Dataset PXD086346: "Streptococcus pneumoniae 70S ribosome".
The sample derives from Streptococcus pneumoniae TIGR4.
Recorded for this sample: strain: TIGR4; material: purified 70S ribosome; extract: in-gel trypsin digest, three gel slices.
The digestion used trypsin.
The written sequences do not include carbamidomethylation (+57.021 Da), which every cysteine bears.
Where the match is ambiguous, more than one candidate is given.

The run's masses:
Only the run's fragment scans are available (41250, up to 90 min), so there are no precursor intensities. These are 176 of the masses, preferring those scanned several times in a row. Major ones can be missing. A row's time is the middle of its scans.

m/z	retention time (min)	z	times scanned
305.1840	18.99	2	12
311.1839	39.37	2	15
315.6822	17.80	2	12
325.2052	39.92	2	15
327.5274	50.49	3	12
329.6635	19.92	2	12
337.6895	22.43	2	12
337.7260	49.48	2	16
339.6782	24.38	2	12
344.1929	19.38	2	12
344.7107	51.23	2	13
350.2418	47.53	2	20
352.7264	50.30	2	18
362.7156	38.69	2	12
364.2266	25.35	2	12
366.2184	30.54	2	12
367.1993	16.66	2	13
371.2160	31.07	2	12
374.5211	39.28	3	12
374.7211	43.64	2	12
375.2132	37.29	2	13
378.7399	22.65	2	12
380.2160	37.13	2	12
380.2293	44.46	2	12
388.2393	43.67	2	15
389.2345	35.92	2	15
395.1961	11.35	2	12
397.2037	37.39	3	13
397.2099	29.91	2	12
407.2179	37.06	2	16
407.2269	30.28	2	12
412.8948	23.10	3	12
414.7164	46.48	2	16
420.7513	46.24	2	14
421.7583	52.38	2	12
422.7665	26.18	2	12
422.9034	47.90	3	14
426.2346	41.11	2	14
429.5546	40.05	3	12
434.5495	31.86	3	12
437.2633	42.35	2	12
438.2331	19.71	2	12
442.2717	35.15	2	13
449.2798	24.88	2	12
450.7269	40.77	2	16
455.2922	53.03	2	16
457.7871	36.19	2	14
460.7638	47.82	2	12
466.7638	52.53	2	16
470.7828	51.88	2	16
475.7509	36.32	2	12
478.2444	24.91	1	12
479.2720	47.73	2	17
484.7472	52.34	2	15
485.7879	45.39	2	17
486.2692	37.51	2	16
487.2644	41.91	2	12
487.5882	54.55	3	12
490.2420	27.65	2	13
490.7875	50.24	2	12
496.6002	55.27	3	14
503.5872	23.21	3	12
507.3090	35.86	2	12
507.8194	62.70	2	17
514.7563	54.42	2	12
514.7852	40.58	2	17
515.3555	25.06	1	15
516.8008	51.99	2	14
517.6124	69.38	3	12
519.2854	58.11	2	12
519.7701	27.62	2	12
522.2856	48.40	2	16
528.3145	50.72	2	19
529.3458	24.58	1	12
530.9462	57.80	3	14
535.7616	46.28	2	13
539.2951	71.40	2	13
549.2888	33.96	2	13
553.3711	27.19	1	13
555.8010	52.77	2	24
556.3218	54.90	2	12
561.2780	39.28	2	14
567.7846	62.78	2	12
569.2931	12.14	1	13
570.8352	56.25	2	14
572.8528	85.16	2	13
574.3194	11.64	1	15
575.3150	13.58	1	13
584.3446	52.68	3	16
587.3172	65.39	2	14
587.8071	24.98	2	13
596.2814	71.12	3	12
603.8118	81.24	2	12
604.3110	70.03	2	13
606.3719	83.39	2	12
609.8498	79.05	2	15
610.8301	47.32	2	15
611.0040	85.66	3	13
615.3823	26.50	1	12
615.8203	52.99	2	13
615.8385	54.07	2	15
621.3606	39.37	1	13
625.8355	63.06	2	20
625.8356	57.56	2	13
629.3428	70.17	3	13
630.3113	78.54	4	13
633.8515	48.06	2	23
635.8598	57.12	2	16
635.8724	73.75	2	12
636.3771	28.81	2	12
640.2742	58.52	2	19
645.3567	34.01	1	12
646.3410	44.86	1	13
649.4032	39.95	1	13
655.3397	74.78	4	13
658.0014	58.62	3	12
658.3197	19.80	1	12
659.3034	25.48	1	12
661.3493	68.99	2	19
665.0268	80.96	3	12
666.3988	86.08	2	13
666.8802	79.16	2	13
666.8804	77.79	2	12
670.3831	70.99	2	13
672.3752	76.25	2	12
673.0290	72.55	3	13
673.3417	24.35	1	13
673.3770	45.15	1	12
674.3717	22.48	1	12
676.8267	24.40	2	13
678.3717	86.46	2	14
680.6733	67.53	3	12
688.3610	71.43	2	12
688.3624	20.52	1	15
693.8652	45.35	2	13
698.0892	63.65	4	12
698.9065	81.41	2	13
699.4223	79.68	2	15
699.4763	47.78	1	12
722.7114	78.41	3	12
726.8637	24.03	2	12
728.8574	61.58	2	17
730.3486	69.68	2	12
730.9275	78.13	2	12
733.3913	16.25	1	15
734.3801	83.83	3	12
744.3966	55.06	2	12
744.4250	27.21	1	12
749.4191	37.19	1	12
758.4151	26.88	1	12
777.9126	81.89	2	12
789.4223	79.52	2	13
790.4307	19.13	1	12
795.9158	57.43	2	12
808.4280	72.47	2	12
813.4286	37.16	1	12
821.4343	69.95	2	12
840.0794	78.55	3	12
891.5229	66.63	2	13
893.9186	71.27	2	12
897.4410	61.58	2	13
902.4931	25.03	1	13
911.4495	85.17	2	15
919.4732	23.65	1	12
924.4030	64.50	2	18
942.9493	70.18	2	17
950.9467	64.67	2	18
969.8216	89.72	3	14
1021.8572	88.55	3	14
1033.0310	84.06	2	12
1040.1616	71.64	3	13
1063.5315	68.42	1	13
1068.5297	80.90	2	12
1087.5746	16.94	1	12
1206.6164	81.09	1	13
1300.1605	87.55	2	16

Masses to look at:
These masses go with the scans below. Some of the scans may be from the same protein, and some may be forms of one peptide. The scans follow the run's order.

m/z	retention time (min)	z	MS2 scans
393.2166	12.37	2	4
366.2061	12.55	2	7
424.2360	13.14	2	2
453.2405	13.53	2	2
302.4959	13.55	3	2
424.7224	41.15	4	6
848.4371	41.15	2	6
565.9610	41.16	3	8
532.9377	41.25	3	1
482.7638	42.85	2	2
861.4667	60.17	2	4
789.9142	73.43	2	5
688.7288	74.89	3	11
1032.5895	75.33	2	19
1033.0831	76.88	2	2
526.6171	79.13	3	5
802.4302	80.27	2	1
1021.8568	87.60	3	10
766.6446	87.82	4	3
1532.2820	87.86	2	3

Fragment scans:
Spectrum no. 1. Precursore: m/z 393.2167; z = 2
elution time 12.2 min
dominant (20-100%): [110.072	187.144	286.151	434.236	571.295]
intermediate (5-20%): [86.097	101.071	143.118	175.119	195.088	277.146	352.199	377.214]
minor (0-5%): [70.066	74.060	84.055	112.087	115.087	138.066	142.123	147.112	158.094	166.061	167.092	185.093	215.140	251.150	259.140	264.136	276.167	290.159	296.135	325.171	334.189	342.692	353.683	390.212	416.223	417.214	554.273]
Fragment assignments: 74.06: a1, 86.10: imm. L/I, 110.07: imm. H, 112.09: imm. R-NH3, 158.09: y1-NH3, 167.09: internal HG-CO, 175.12: y1, 187.14: a2, 195.09: internal HG, 215.14: b2, 251.15: internal IH, 259.14: y2-NH3, 276.17: y2, 277.15: y5-H2O^2+, 286.15: y5^2+, 296.14: internal HGT, 334.19: b3-H2O, 342.69: y6^2+, 352.20: b3, 377.21: y3, 416.22: y4-H2O, 417.21: y4-NH3, 434.24: y4, 554.27: y5-NH3, 571.30: y5
Proposed peptide: TIHGTTR - 99%
Source protein: Large ribosomal subunit protein uL6 (rplF, Q97SU7)

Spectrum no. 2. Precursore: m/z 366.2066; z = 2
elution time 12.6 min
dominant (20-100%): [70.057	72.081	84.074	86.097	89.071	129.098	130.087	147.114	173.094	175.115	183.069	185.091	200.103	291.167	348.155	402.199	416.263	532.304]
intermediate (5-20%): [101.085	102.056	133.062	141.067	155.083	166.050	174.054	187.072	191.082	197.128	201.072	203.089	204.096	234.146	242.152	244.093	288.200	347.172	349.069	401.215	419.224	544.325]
Fragment assignments: 86.10: imm. L/I, 130.09: y1-NH3, 147.11: y1, 200.10: b2, 234.15: y2, 291.17: y3, 401.22: y4-H2O, 402.20: y4-NH3, 419.22: y4, 532.30: y5
Proposed peptide: AQLQGSK - 99%
Source protein: Large ribosomal subunit protein uL6 (rplF, Q97SU7)

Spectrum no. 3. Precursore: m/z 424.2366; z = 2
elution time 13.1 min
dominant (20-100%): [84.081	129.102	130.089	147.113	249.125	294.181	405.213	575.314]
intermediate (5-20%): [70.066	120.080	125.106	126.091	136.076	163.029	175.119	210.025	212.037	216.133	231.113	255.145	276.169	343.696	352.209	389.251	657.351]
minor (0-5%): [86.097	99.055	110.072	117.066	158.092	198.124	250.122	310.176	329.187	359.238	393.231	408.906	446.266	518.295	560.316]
Fragment assignments: 84.08: imm. K-NH3, 86.10: imm. L/I, 117.07: a2, 158.09: y1-NH3, 175.12: y1, 255.15: b3-H2O, 276.17: y2, 343.70: y6-NH3^2+, 352.21: y6^2+, 389.25: y3, 518.30: y4, 575.31: y5
Proposed peptide: GSKGELTR - 99%
Source protein: Large ribosomal subunit protein uL6 (rplF, Q97SU7)

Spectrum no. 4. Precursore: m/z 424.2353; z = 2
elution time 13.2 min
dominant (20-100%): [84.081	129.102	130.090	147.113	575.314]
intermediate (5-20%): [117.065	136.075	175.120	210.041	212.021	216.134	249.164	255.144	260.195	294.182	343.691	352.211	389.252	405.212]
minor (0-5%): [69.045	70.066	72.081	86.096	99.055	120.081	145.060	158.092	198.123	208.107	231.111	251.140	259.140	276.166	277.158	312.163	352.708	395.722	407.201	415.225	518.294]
The same precursor as scan 3 and at about the same time. Shared peaks include scan 3's y1, y2, y3, y4, y5 and y6^2+.
Fragment assignments: 84.08: imm. K-NH3, 86.10: imm. L/I, 117.07: a2, 145.06: b2, 158.09: y1-NH3, 175.12: y1, 251.14: y4-NH3^2+, 255.14: b3-H2O, 259.14: y2-NH3, 276.17: y2, 312.16: b4-H2O, 343.69: y6-NH3^2+, 352.21: y6^2+, 389.25: y3, 395.72: y7^2+, 415.23: parent-H2O^2+, 518.29: y4, 575.31: y5
Proposed peptide: GSKGELTR - 99%
Source protein: Large ribosomal subunit protein uL6 (rplF, Q97SU7)

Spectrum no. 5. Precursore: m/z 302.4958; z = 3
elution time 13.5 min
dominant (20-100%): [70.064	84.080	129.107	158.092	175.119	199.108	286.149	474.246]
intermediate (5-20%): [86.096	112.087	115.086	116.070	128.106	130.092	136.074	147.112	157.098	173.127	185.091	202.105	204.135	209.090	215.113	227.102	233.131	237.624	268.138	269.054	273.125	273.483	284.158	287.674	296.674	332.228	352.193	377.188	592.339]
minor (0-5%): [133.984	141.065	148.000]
Fragment assignments: 70.06: imm. P, 84.08: imm. K-NH3, 136.07: imm. Y, 147.11: y1, 157.10: a2, 185.09: b2, 204.14: y2, 273.48: y7^3+, 296.67: y5^2+, 332.23: y3, 352.19: y6-H2O^2+, 592.34: y5
Proposed peptide: SPEPYKGK - 98%
Source protein: Large ribosomal subunit protein uL6 (rplF, Q97SU7)

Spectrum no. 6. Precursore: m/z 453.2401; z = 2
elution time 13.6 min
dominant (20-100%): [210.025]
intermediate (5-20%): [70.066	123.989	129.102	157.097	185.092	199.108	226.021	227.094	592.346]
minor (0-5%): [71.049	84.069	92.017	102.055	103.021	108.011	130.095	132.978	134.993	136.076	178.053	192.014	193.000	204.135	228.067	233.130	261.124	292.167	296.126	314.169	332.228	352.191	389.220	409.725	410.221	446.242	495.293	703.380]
Same neutral mass as scan 5, at another charge and at about the same time. Recurring here: scan 5's b2, y2, y3 and y5.
Fragment assignments: 70.07: imm. P, 102.06: imm. E, 129.10: y1-H2O, 136.08: imm. Y, 157.10: a2, 185.09: b2, 204.14: y2, 296.13: b3-H2O, 332.23: y3, 352.19: y6-H2O^2+, 389.22: internal PYK, 409.73: y7^2+, 446.24: internal PYKG, 495.29: y4, 592.35: y5, 703.38: y6-H2O
Proposed peptide: SPEPYKGK - 99%
Source protein: Large ribosomal subunit protein uL6 (rplF, Q97SU7)

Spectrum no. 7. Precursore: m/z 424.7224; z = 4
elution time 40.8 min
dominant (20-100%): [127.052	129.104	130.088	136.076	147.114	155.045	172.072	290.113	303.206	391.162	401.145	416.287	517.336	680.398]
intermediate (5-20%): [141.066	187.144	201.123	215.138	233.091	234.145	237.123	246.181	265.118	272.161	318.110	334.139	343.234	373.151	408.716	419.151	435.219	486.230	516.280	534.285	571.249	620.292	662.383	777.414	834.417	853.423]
Fragment assignments: 129.10: y1-H2O, 130.09: y1-NH3, 147.11: y1, 201.12: a2, 234.15: y2, 534.29: y9^2+, 853.42: y7
Proposed peptide: VEGTEITLHRPNDSK - 90%
Source protein: Large ribosomal subunit protein uL6 (rplF, Q97SU7)

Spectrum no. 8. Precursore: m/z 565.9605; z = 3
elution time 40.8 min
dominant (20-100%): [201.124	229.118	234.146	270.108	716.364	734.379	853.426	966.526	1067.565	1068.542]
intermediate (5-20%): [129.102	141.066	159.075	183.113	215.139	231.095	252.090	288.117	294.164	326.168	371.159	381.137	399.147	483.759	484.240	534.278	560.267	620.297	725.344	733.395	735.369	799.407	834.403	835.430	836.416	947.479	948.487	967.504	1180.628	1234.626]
The same neutral mass as scan 7, at another charge and at about the same time. The peaks in common include scan 7's y2, y7 and y9^2+.
Fragment assignments: 129.10: y1-H2O, 141.07: internal GT-H2O, 159.08: internal GT, 201.12: a2, 215.14: internal IT, 229.12: b2, 234.15: y2, 270.11: internal EGT-H2O, 288.12: internal EGT, 294.16: internal HR, 483.76: y8^2+, 534.28: y9^2+, 560.27: y5, 716.36: y6, 734.38: y13^2+, 835.43: y7-H2O, 836.42: y7-NH3, 853.43: y7, 948.49: y8-H2O, 966.53: y8, 1067.57: y9, 1180.63: y10
Proposed peptide: VEGTEITLHRPNDSK - 99%
Source protein: Large ribosomal subunit protein uL6 (rplF, Q97SU7)

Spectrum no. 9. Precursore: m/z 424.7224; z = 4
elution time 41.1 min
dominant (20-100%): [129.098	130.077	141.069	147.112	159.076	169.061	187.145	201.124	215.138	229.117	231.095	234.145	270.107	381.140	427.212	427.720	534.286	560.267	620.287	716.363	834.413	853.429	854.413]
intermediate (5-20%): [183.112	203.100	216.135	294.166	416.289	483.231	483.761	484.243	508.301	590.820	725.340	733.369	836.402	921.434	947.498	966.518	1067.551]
Same precursor as scan 7 and at about the same time. Recurring here: that scan's y1, y2, y7 and y9^2+.
Fragment assignments: 147.11: y1, 159.08: internal GT, 187.15: internal IT-CO, 201.12: a2, 215.14: internal IT, 216.14: y2-H2O, 229.12: b2, 231.10: internal TE, 234.15: y2, 294.17: internal HR, 427.21: y7^2+, 483.23: internal RPND, 483.76: y8^2+, 508.30: internal TLHR, 534.29: y9^2+, 560.27: y5, 590.82: y10^2+, 716.36: y6, 836.40: y7-NH3, 853.43: y7, 966.52: y8, 1067.55: y9
Proposed peptide: VEGTEITLHRPNDSK - 99%
Source protein: Large ribosomal subunit protein uL6 (rplF, Q97SU7)

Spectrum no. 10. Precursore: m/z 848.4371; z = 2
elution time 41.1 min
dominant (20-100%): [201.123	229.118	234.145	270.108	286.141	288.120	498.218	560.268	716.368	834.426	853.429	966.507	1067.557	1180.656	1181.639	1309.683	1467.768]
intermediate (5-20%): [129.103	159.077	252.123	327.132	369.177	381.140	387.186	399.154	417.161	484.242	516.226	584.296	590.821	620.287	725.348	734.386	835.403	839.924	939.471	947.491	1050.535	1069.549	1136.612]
The same neutral mass as scan 8, at another charge and at about the same time. Shared peaks include that scan's b2, y2, y5, y6, y7, y8, y9 and y13^2+.
Fragment assignments: 129.10: y1-H2O, 159.08: internal GT, 201.12: a2, 229.12: b2, 234.15: y2, 270.11: internal EGT-H2O, 286.14: b3, 288.12: internal EGT, 327.13: internal PND, 369.18: b4-H2O, 387.19: b4, 417.16: internal EGTE, 498.22: b5-H2O, 516.23: b5, 560.27: y5, 590.82: y10^2+, 716.37: y6, 734.39: y13^2+, 835.40: y7-H2O, 839.92: parent-NH3^2+, 853.43: y7, 966.51: y8, 1050.54: y9-NH3, 1067.56: y9, 1136.61: b10, 1180.66: y10, 1309.68: y11, 1467.77: y13
Proposed peptide: VEGTEITLHRPNDSK - 99%
Source protein: Large ribosomal subunit protein uL6 (rplF, Q97SU7)

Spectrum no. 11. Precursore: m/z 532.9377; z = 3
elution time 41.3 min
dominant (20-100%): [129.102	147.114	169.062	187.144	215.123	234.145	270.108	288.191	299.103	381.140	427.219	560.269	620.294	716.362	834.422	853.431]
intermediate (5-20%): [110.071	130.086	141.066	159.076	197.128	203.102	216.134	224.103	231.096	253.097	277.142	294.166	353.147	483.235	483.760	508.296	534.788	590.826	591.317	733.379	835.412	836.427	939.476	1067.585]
Compared with scan 10, this peptide measures about 99.07 Da lighter. Recurring here: that scan's y2, y5, y7 and y10^2+.
Fragment assignments: 110.07: imm. H, 129.10: y1-H2O, 130.09: y1-NH3, 147.11: y1, 159.08: a2, 169.06: b2-H2O, 203.10: internal TE-CO, 216.13: y2-H2O, 231.10: internal TE, 234.15: y2, 270.11: b3-H2O, 294.17: internal HR, 427.22: y7^2+, 483.24: internal RPND, 483.76: y8^2+, 508.30: internal TLHR, 560.27: y5, 590.83: y10^2+, 835.41: y7-H2O, 853.43: y7
Proposed peptide: EGTEITLHRPNDSK - 99%
Source protein: Large ribosomal subunit protein uL6 (rplF, Q97SU7)

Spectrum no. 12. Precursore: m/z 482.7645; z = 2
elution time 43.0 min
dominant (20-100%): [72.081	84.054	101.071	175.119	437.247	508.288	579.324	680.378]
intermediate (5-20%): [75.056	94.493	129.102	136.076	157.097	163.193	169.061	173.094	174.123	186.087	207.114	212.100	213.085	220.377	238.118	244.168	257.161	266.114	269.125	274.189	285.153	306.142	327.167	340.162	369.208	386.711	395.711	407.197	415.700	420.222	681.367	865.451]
Fragment assignments: 72.08: imm. V, 101.07: imm. Q, 129.10: a2, 136.08: imm. Y, 157.10: b2, 175.12: y1, 186.09: internal GQ, 257.16: a3, 274.19: y2, 285.15: b3, 306.14: internal AAY, 395.71: y7-H2O^2+, 420.22: y3-NH3, 437.25: y3, 508.29: y4, 579.32: y5, 680.38: y6, 865.45: y8
Proposed peptide: VGQTAAYVR - 99%
Source protein: Large ribosomal subunit protein uL6 (rplF, Q97SU7)

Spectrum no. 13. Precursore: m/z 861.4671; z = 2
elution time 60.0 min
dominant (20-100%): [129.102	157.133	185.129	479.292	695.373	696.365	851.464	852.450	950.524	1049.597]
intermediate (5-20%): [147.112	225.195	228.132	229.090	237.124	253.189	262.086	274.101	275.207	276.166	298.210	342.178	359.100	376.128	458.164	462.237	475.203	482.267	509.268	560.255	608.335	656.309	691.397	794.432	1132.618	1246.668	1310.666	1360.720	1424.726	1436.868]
Fragment assignments: 129.10: y1-H2O, 147.11: y1, 157.13: a2, 185.13: b2, 228.13: internal LN, 229.09: internal NN, 262.09: internal NM[+15.9949], 274.10: internal SEG, 275.21: y2, 276.17: internal FK, 298.21: b3, 376.13: internal NNM[+15.9949], 479.29: y4, 509.27: b5-NH3, 608.34: y5, 656.31: b6-NH3, 695.37: y6, 794.43: y7, 851.46: y8, 852.45: parent-H2O^2+, 950.52: y9, 1049.60: y10, 1246.67: y12-CH4SO, 1310.67: y12, 1360.72: y13-CH4SO, 1424.73: y13
Proposed peptide: ALLNNM[+15.9949]VVGVSEGFKK - 99%
Source protein: Large ribosomal subunit protein uL6 (rplF, Q97SU7)

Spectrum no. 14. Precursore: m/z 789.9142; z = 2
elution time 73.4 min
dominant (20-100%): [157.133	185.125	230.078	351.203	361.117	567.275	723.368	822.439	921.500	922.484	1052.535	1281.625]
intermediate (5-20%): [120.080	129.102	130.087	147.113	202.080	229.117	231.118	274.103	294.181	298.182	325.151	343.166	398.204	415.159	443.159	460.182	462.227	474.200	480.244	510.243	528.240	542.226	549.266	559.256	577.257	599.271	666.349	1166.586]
Compared with scan 13, the neutral mass is about 143.11 Da lighter. Recurring here: scan 13's b2 and y1. Shifted by that mass: scan 13's y13 to 1281.63 (y12 here).
Fragment assignments: 120.08: imm. F, 129.10: y1-H2O, 130.09: y1-NH3, 147.11: y1, 157.13: a2, 185.13: b2, 202.08: internal N[+0.9840]N-CO, 229.12: internal LN[+0.9840], 230.08: internal N[+0.9840]N, 231.12: internal MV, 274.10: internal SEG, 294.18: y2, 351.20: y3, 361.12: internal N[+0.9840]NM, 460.18: internal N[+0.9840]NMV, 462.23: y4-H2O, 474.20: internal LN[+0.9840]NM, 480.24: y4, 549.27: y5-H2O, 567.28: y5, 666.35: y6, 723.37: y7, 822.44: y8, 921.50: y9, 1052.54: y10, 1166.59: y11, 1281.63: y12
Proposed peptide: ALLN[+0.9840]NMVVGVSEGFK - 95%
Source protein: Large ribosomal subunit protein uL6 (rplF, Q97SU7)

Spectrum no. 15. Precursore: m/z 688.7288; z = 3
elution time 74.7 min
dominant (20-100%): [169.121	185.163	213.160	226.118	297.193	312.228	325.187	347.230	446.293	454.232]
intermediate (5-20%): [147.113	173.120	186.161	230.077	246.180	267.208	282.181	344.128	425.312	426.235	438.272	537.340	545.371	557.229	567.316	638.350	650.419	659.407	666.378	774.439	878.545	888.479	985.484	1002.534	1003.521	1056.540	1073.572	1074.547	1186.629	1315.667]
Fragment assignments: 147.11: y1, 185.16: a2, 213.16: b2, 226.12: internal PAG, 230.08: internal ND, 246.18: y2, 282.18: internal LPA, 312.23: b3, 325.19: internal PAGV, 347.23: y3, 425.31: b4, 446.29: y4, 454.23: internal PAGVE, 545.37: y5, 567.32: internal PAGVEL, 650.42: b7, 659.41: y6, 774.44: y7, 878.55: b9, 888.48: y8, 985.48: y9-NH3, 1002.53: y9, 1056.54: y10-NH3, 1073.57: y10, 1186.63: y11, 1315.67: y12
Proposed peptide: VIVLPAGVELANNDNVVTVK - 99%
Source protein: Large ribosomal subunit protein uL6 (rplF, Q97SU7)

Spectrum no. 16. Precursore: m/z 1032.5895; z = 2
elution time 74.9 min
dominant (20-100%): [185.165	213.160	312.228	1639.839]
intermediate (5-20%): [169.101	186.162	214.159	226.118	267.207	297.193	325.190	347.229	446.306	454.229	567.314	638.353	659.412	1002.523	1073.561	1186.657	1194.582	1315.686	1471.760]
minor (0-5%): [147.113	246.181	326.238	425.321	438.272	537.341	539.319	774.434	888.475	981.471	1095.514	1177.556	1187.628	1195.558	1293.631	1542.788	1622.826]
The same neutral mass as scan 15, in a different charge state and at about the same time. Shared peaks include that scan's y2, y3, y6, y7, y8, y9, y10 and y12.
Fragment assignments: 147.11: y1, 185.17: a2, 213.16: b2, 226.12: internal PAG, 246.18: y2, 312.23: b3, 347.23: y3, 454.23: internal PAGVE, 567.31: internal PAGVEL, 659.41: y6, 774.43: y7, 888.48: y8, 1002.52: y9, 1073.56: y10, 1186.66: y11, 1315.69: y12, 1471.76: y14, 1542.79: y15, 1622.83: y16-NH3, 1639.84: y16
Proposed peptide: VIVLPAGVELANNDNVVTVK - 99%
Source protein: Large ribosomal subunit protein uL6 (rplF, Q97SU7)

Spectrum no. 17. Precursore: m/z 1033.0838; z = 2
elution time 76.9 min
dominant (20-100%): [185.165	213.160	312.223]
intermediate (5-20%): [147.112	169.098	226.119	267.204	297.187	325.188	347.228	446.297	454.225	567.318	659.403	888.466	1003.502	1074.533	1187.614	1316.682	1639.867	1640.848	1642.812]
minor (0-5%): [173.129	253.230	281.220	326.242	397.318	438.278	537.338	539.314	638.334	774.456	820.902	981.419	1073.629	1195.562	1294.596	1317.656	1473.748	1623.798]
Compared with scan 15, this peptide measures about 0.99 Da heavier. Recurring here: scan 15's b2, b3, y1, y3, y4, y6 and y8. Shifted by that mass: that scan's y9 to 1003.50, y11 to 1187.61, y12 to 1316.68.
Fragment assignments: 147.11: y1, 169.10: internal PA, 185.17: a2, 213.16: b2, 226.12: internal PAG, 312.22: b3, 325.19: internal PAGV, 326.24: internal IVL, 347.23: y3, 446.30: y4, 454.23: internal PAGVE, 659.40: y6, 888.47: y8, 1003.50: y9, 1074.53: y10, 1187.61: y11, 1316.68: y12, 1623.80: y16-NH3, 1640.85: y16
Proposed peptide: VIVLPAGVELAN[+0.9840]NDNVVTVK - 90% or VIVLPAGVELANN[+0.9840]DNVVTVK - 5%
The fragments leave the site open.
Source protein: Large ribosomal subunit protein uL6 (rplF, Q97SU7)

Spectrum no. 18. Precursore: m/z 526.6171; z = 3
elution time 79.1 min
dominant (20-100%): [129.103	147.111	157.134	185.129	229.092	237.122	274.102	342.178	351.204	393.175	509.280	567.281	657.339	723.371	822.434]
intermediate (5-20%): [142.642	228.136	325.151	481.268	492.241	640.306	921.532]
Compared with scan 14, the neutral mass is about 0.98 Da lighter. Recurring here: scan 14's b2, y1, y3, y5, y7 and y8.
Fragment assignments: 129.10: y1-H2O, 147.11: y1, 157.13: a2, 185.13: b2, 228.14: internal LN, 342.18: internal LNN, 351.20: y3, 509.28: b5-NH3, 567.28: y5, 640.31: b6-NH3, 657.34: b6, 723.37: y7, 822.43: y8
Proposed peptide: ALLNNMVVGVSEGFK - 99%
Source protein: Large ribosomal subunit protein uL6 (rplF, Q97SU7)

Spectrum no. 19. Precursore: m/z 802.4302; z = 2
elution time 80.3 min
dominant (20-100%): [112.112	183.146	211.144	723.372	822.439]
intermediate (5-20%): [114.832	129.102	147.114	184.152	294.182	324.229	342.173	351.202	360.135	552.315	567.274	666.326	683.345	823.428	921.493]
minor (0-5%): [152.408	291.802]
Against scan 18, this peptide measures about 26.02 Da heavier. Shared peaks include that scan's y1, y3, y5, y7 and y8. Shifted by that mass: that scan's b2 to 211.14, b6 to 683.35.
Fragment assignments: 129.10: y1-H2O, 147.11: y1, 183.15: a2, 184.15: a2 isotope, 211.14: b2, 294.18: y2, 324.23: b3, 351.20: y3, 360.14: internal NNM, 552.32: b5, 567.27: y5, 666.33: b6-NH3, 683.35: b6, 723.37: y7, 822.44: y8, 921.49: y9
Proposed peptide: [+26.0157]-ALLNNMVVGVSEGFK - 85% or none of these - 15%
Source protein: Large ribosomal subunit protein uL6 (rplF, Q97SU7)

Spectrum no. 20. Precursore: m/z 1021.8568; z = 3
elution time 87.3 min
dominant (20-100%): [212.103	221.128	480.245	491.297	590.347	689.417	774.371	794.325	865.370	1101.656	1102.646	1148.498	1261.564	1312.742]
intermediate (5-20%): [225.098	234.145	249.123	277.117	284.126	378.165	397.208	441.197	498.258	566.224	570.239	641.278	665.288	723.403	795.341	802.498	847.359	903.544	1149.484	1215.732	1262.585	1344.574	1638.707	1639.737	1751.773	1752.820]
Fragment assignments: 212.10: internal PN, 221.13: internal TF-CO, 225.10: b2, 234.15: y2, 249.12: internal TF, 277.12: internal FE, 284.13: internal PEG, 378.17: internal TFE, 397.21: internal VEAP, 441.20: internal PDEV, 498.26: internal PEGIT, 566.22: b5, 570.24: internal PDEVE, 590.35: y6, 641.28: internal PDEVEA, 665.29: b6, 689.42: y7, 794.33: b7, 802.50: y8, 847.36: b8-H2O, 865.37: b8, 903.54: y9, 1101.66: y11, 1148.50: b11, 1261.56: b12, 1312.74: y13, 1638.71: b15
Proposed peptide: SHPDEVEAPEGITFELPNPTTIVVSGISK - 99%
Source protein: Large ribosomal subunit protein uL6 (rplF, Q97SU7)

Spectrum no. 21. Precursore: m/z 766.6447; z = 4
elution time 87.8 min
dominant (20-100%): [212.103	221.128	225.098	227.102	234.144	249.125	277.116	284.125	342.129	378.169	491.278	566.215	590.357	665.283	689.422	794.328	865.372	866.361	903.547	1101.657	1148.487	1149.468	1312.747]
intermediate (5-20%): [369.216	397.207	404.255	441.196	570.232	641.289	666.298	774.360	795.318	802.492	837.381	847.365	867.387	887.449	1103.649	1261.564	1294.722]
The same neutral mass as scan 20, in a different charge state. Recurring here: that scan's b12, y2, y6, y7, y8, y9, y11 and y13.
Fragment assignments: 212.10: internal PN, 221.13: internal TF-CO, 225.10: b2, 227.10: internal PE, 234.14: y2, 249.13: internal TF, 277.12: internal FE, 284.13: internal PEG, 342.13: internal PDE, 397.21: internal VEAP, 404.26: y4, 441.20: internal PDEV, 491.28: y5, 566.22: b5, 590.36: y6, 665.28: b6, 689.42: y7, 794.33: b7, 802.49: y8, 847.37: b8-H2O, 865.37: b8, 903.55: y9, 1101.66: y11, 1148.49: b11, 1261.56: b12, 1294.72: y13-H2O, 1312.75: y13
Proposed peptide: SHPDEVEAPEGITFELPNPTTIVVSGISK - 99%
Source protein: Large ribosomal subunit protein uL6 (rplF, Q97SU7)

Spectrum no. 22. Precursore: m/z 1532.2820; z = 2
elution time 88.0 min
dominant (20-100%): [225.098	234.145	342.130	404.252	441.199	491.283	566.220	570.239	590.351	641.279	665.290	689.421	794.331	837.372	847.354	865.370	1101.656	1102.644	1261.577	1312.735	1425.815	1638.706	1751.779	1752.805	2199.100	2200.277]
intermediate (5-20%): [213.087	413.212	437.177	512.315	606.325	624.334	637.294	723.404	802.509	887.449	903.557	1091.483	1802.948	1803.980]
Same neutral mass as scan 21, at another charge and at about the same time. The peaks in common include scan 21's y4, y5, y6, y7, y8, y9, y11 and y13.
Fragment assignments: 213.09: internal PD, 225.10: b2, 234.15: y2, 342.13: internal PDE, 404.25: y4, 437.18: b4, 441.20: internal PDEV, 491.28: y5, 566.22: b5, 570.24: internal PDEVE, 590.35: y6, 624.33: internal PNPTTI, 637.29: a6, 641.28: internal PDEVEA, 665.29: b6, 689.42: y7, 794.33: b7, 802.51: y8, 837.37: a8, 847.35: b8-H2O, 865.37: b8, 903.56: y9, 1091.48: b10, 1101.66: y11, 1261.58: b12, 1312.74: y13, 1425.82: y14, 1638.71: b15
Proposed peptide: SHPDEVEAPEGITFELPNPTTIVVSGISK - 99%
Source protein: Large ribosomal subunit protein uL6 (rplF, Q97SU7)

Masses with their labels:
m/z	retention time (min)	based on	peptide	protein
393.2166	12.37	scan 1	TIHGTTR	rplF
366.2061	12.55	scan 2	AQLQGSK	rplF
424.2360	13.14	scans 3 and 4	GSKGELTR	rplF
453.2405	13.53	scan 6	SPEPYKGK	rplF
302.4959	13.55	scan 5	SPEPYKGK	rplF
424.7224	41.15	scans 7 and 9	VEGTEITLHRPNDSK	rplF
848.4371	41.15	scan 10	VEGTEITLHRPNDSK	rplF
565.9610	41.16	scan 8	VEGTEITLHRPNDSK	rplF
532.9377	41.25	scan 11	EGTEITLHRPNDSK	rplF
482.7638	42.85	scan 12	VGQTAAYVR	rplF
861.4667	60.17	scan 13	ALLNNM[+15.9949]VVGVSEGFKK	rplF
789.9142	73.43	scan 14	ALLN[+0.9840]NMVVGVSEGFK	rplF
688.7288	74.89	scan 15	VIVLPAGVELANNDNVVTVK	rplF
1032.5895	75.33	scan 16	VIVLPAGVELANNDNVVTVK	rplF
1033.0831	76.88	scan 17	VIVLPAGVELAN[+0.9840]NDNVVTVK (site uncertain)	rplF
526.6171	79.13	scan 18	ALLNNMVVGVSEGFK	rplF
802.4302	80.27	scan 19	[+26.0157]-ALLNNMVVGVSEGFK	rplF
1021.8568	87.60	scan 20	SHPDEVEAPEGITFELPNPTTIVVSGISK	rplF
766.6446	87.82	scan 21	SHPDEVEAPEGITFELPNPTTIVVSGISK	rplF
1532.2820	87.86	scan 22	SHPDEVEAPEGITFELPNPTTIVVSGISK	rplF

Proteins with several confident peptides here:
- Scans 1, 2, 3, 4, 5, 6, 7, 8, 9, 10, 11, 12, 13, 14, 15, 16, 17, 18, 19, 20, 21 and 22: 11 peptides of Large ribosomal subunit protein uL6 (rplF, Q97SU7). These scans cover residues 8-35, 45-59, 63-85, 96-102, 110-138, 141-149 and 153-160 of its 178 residues.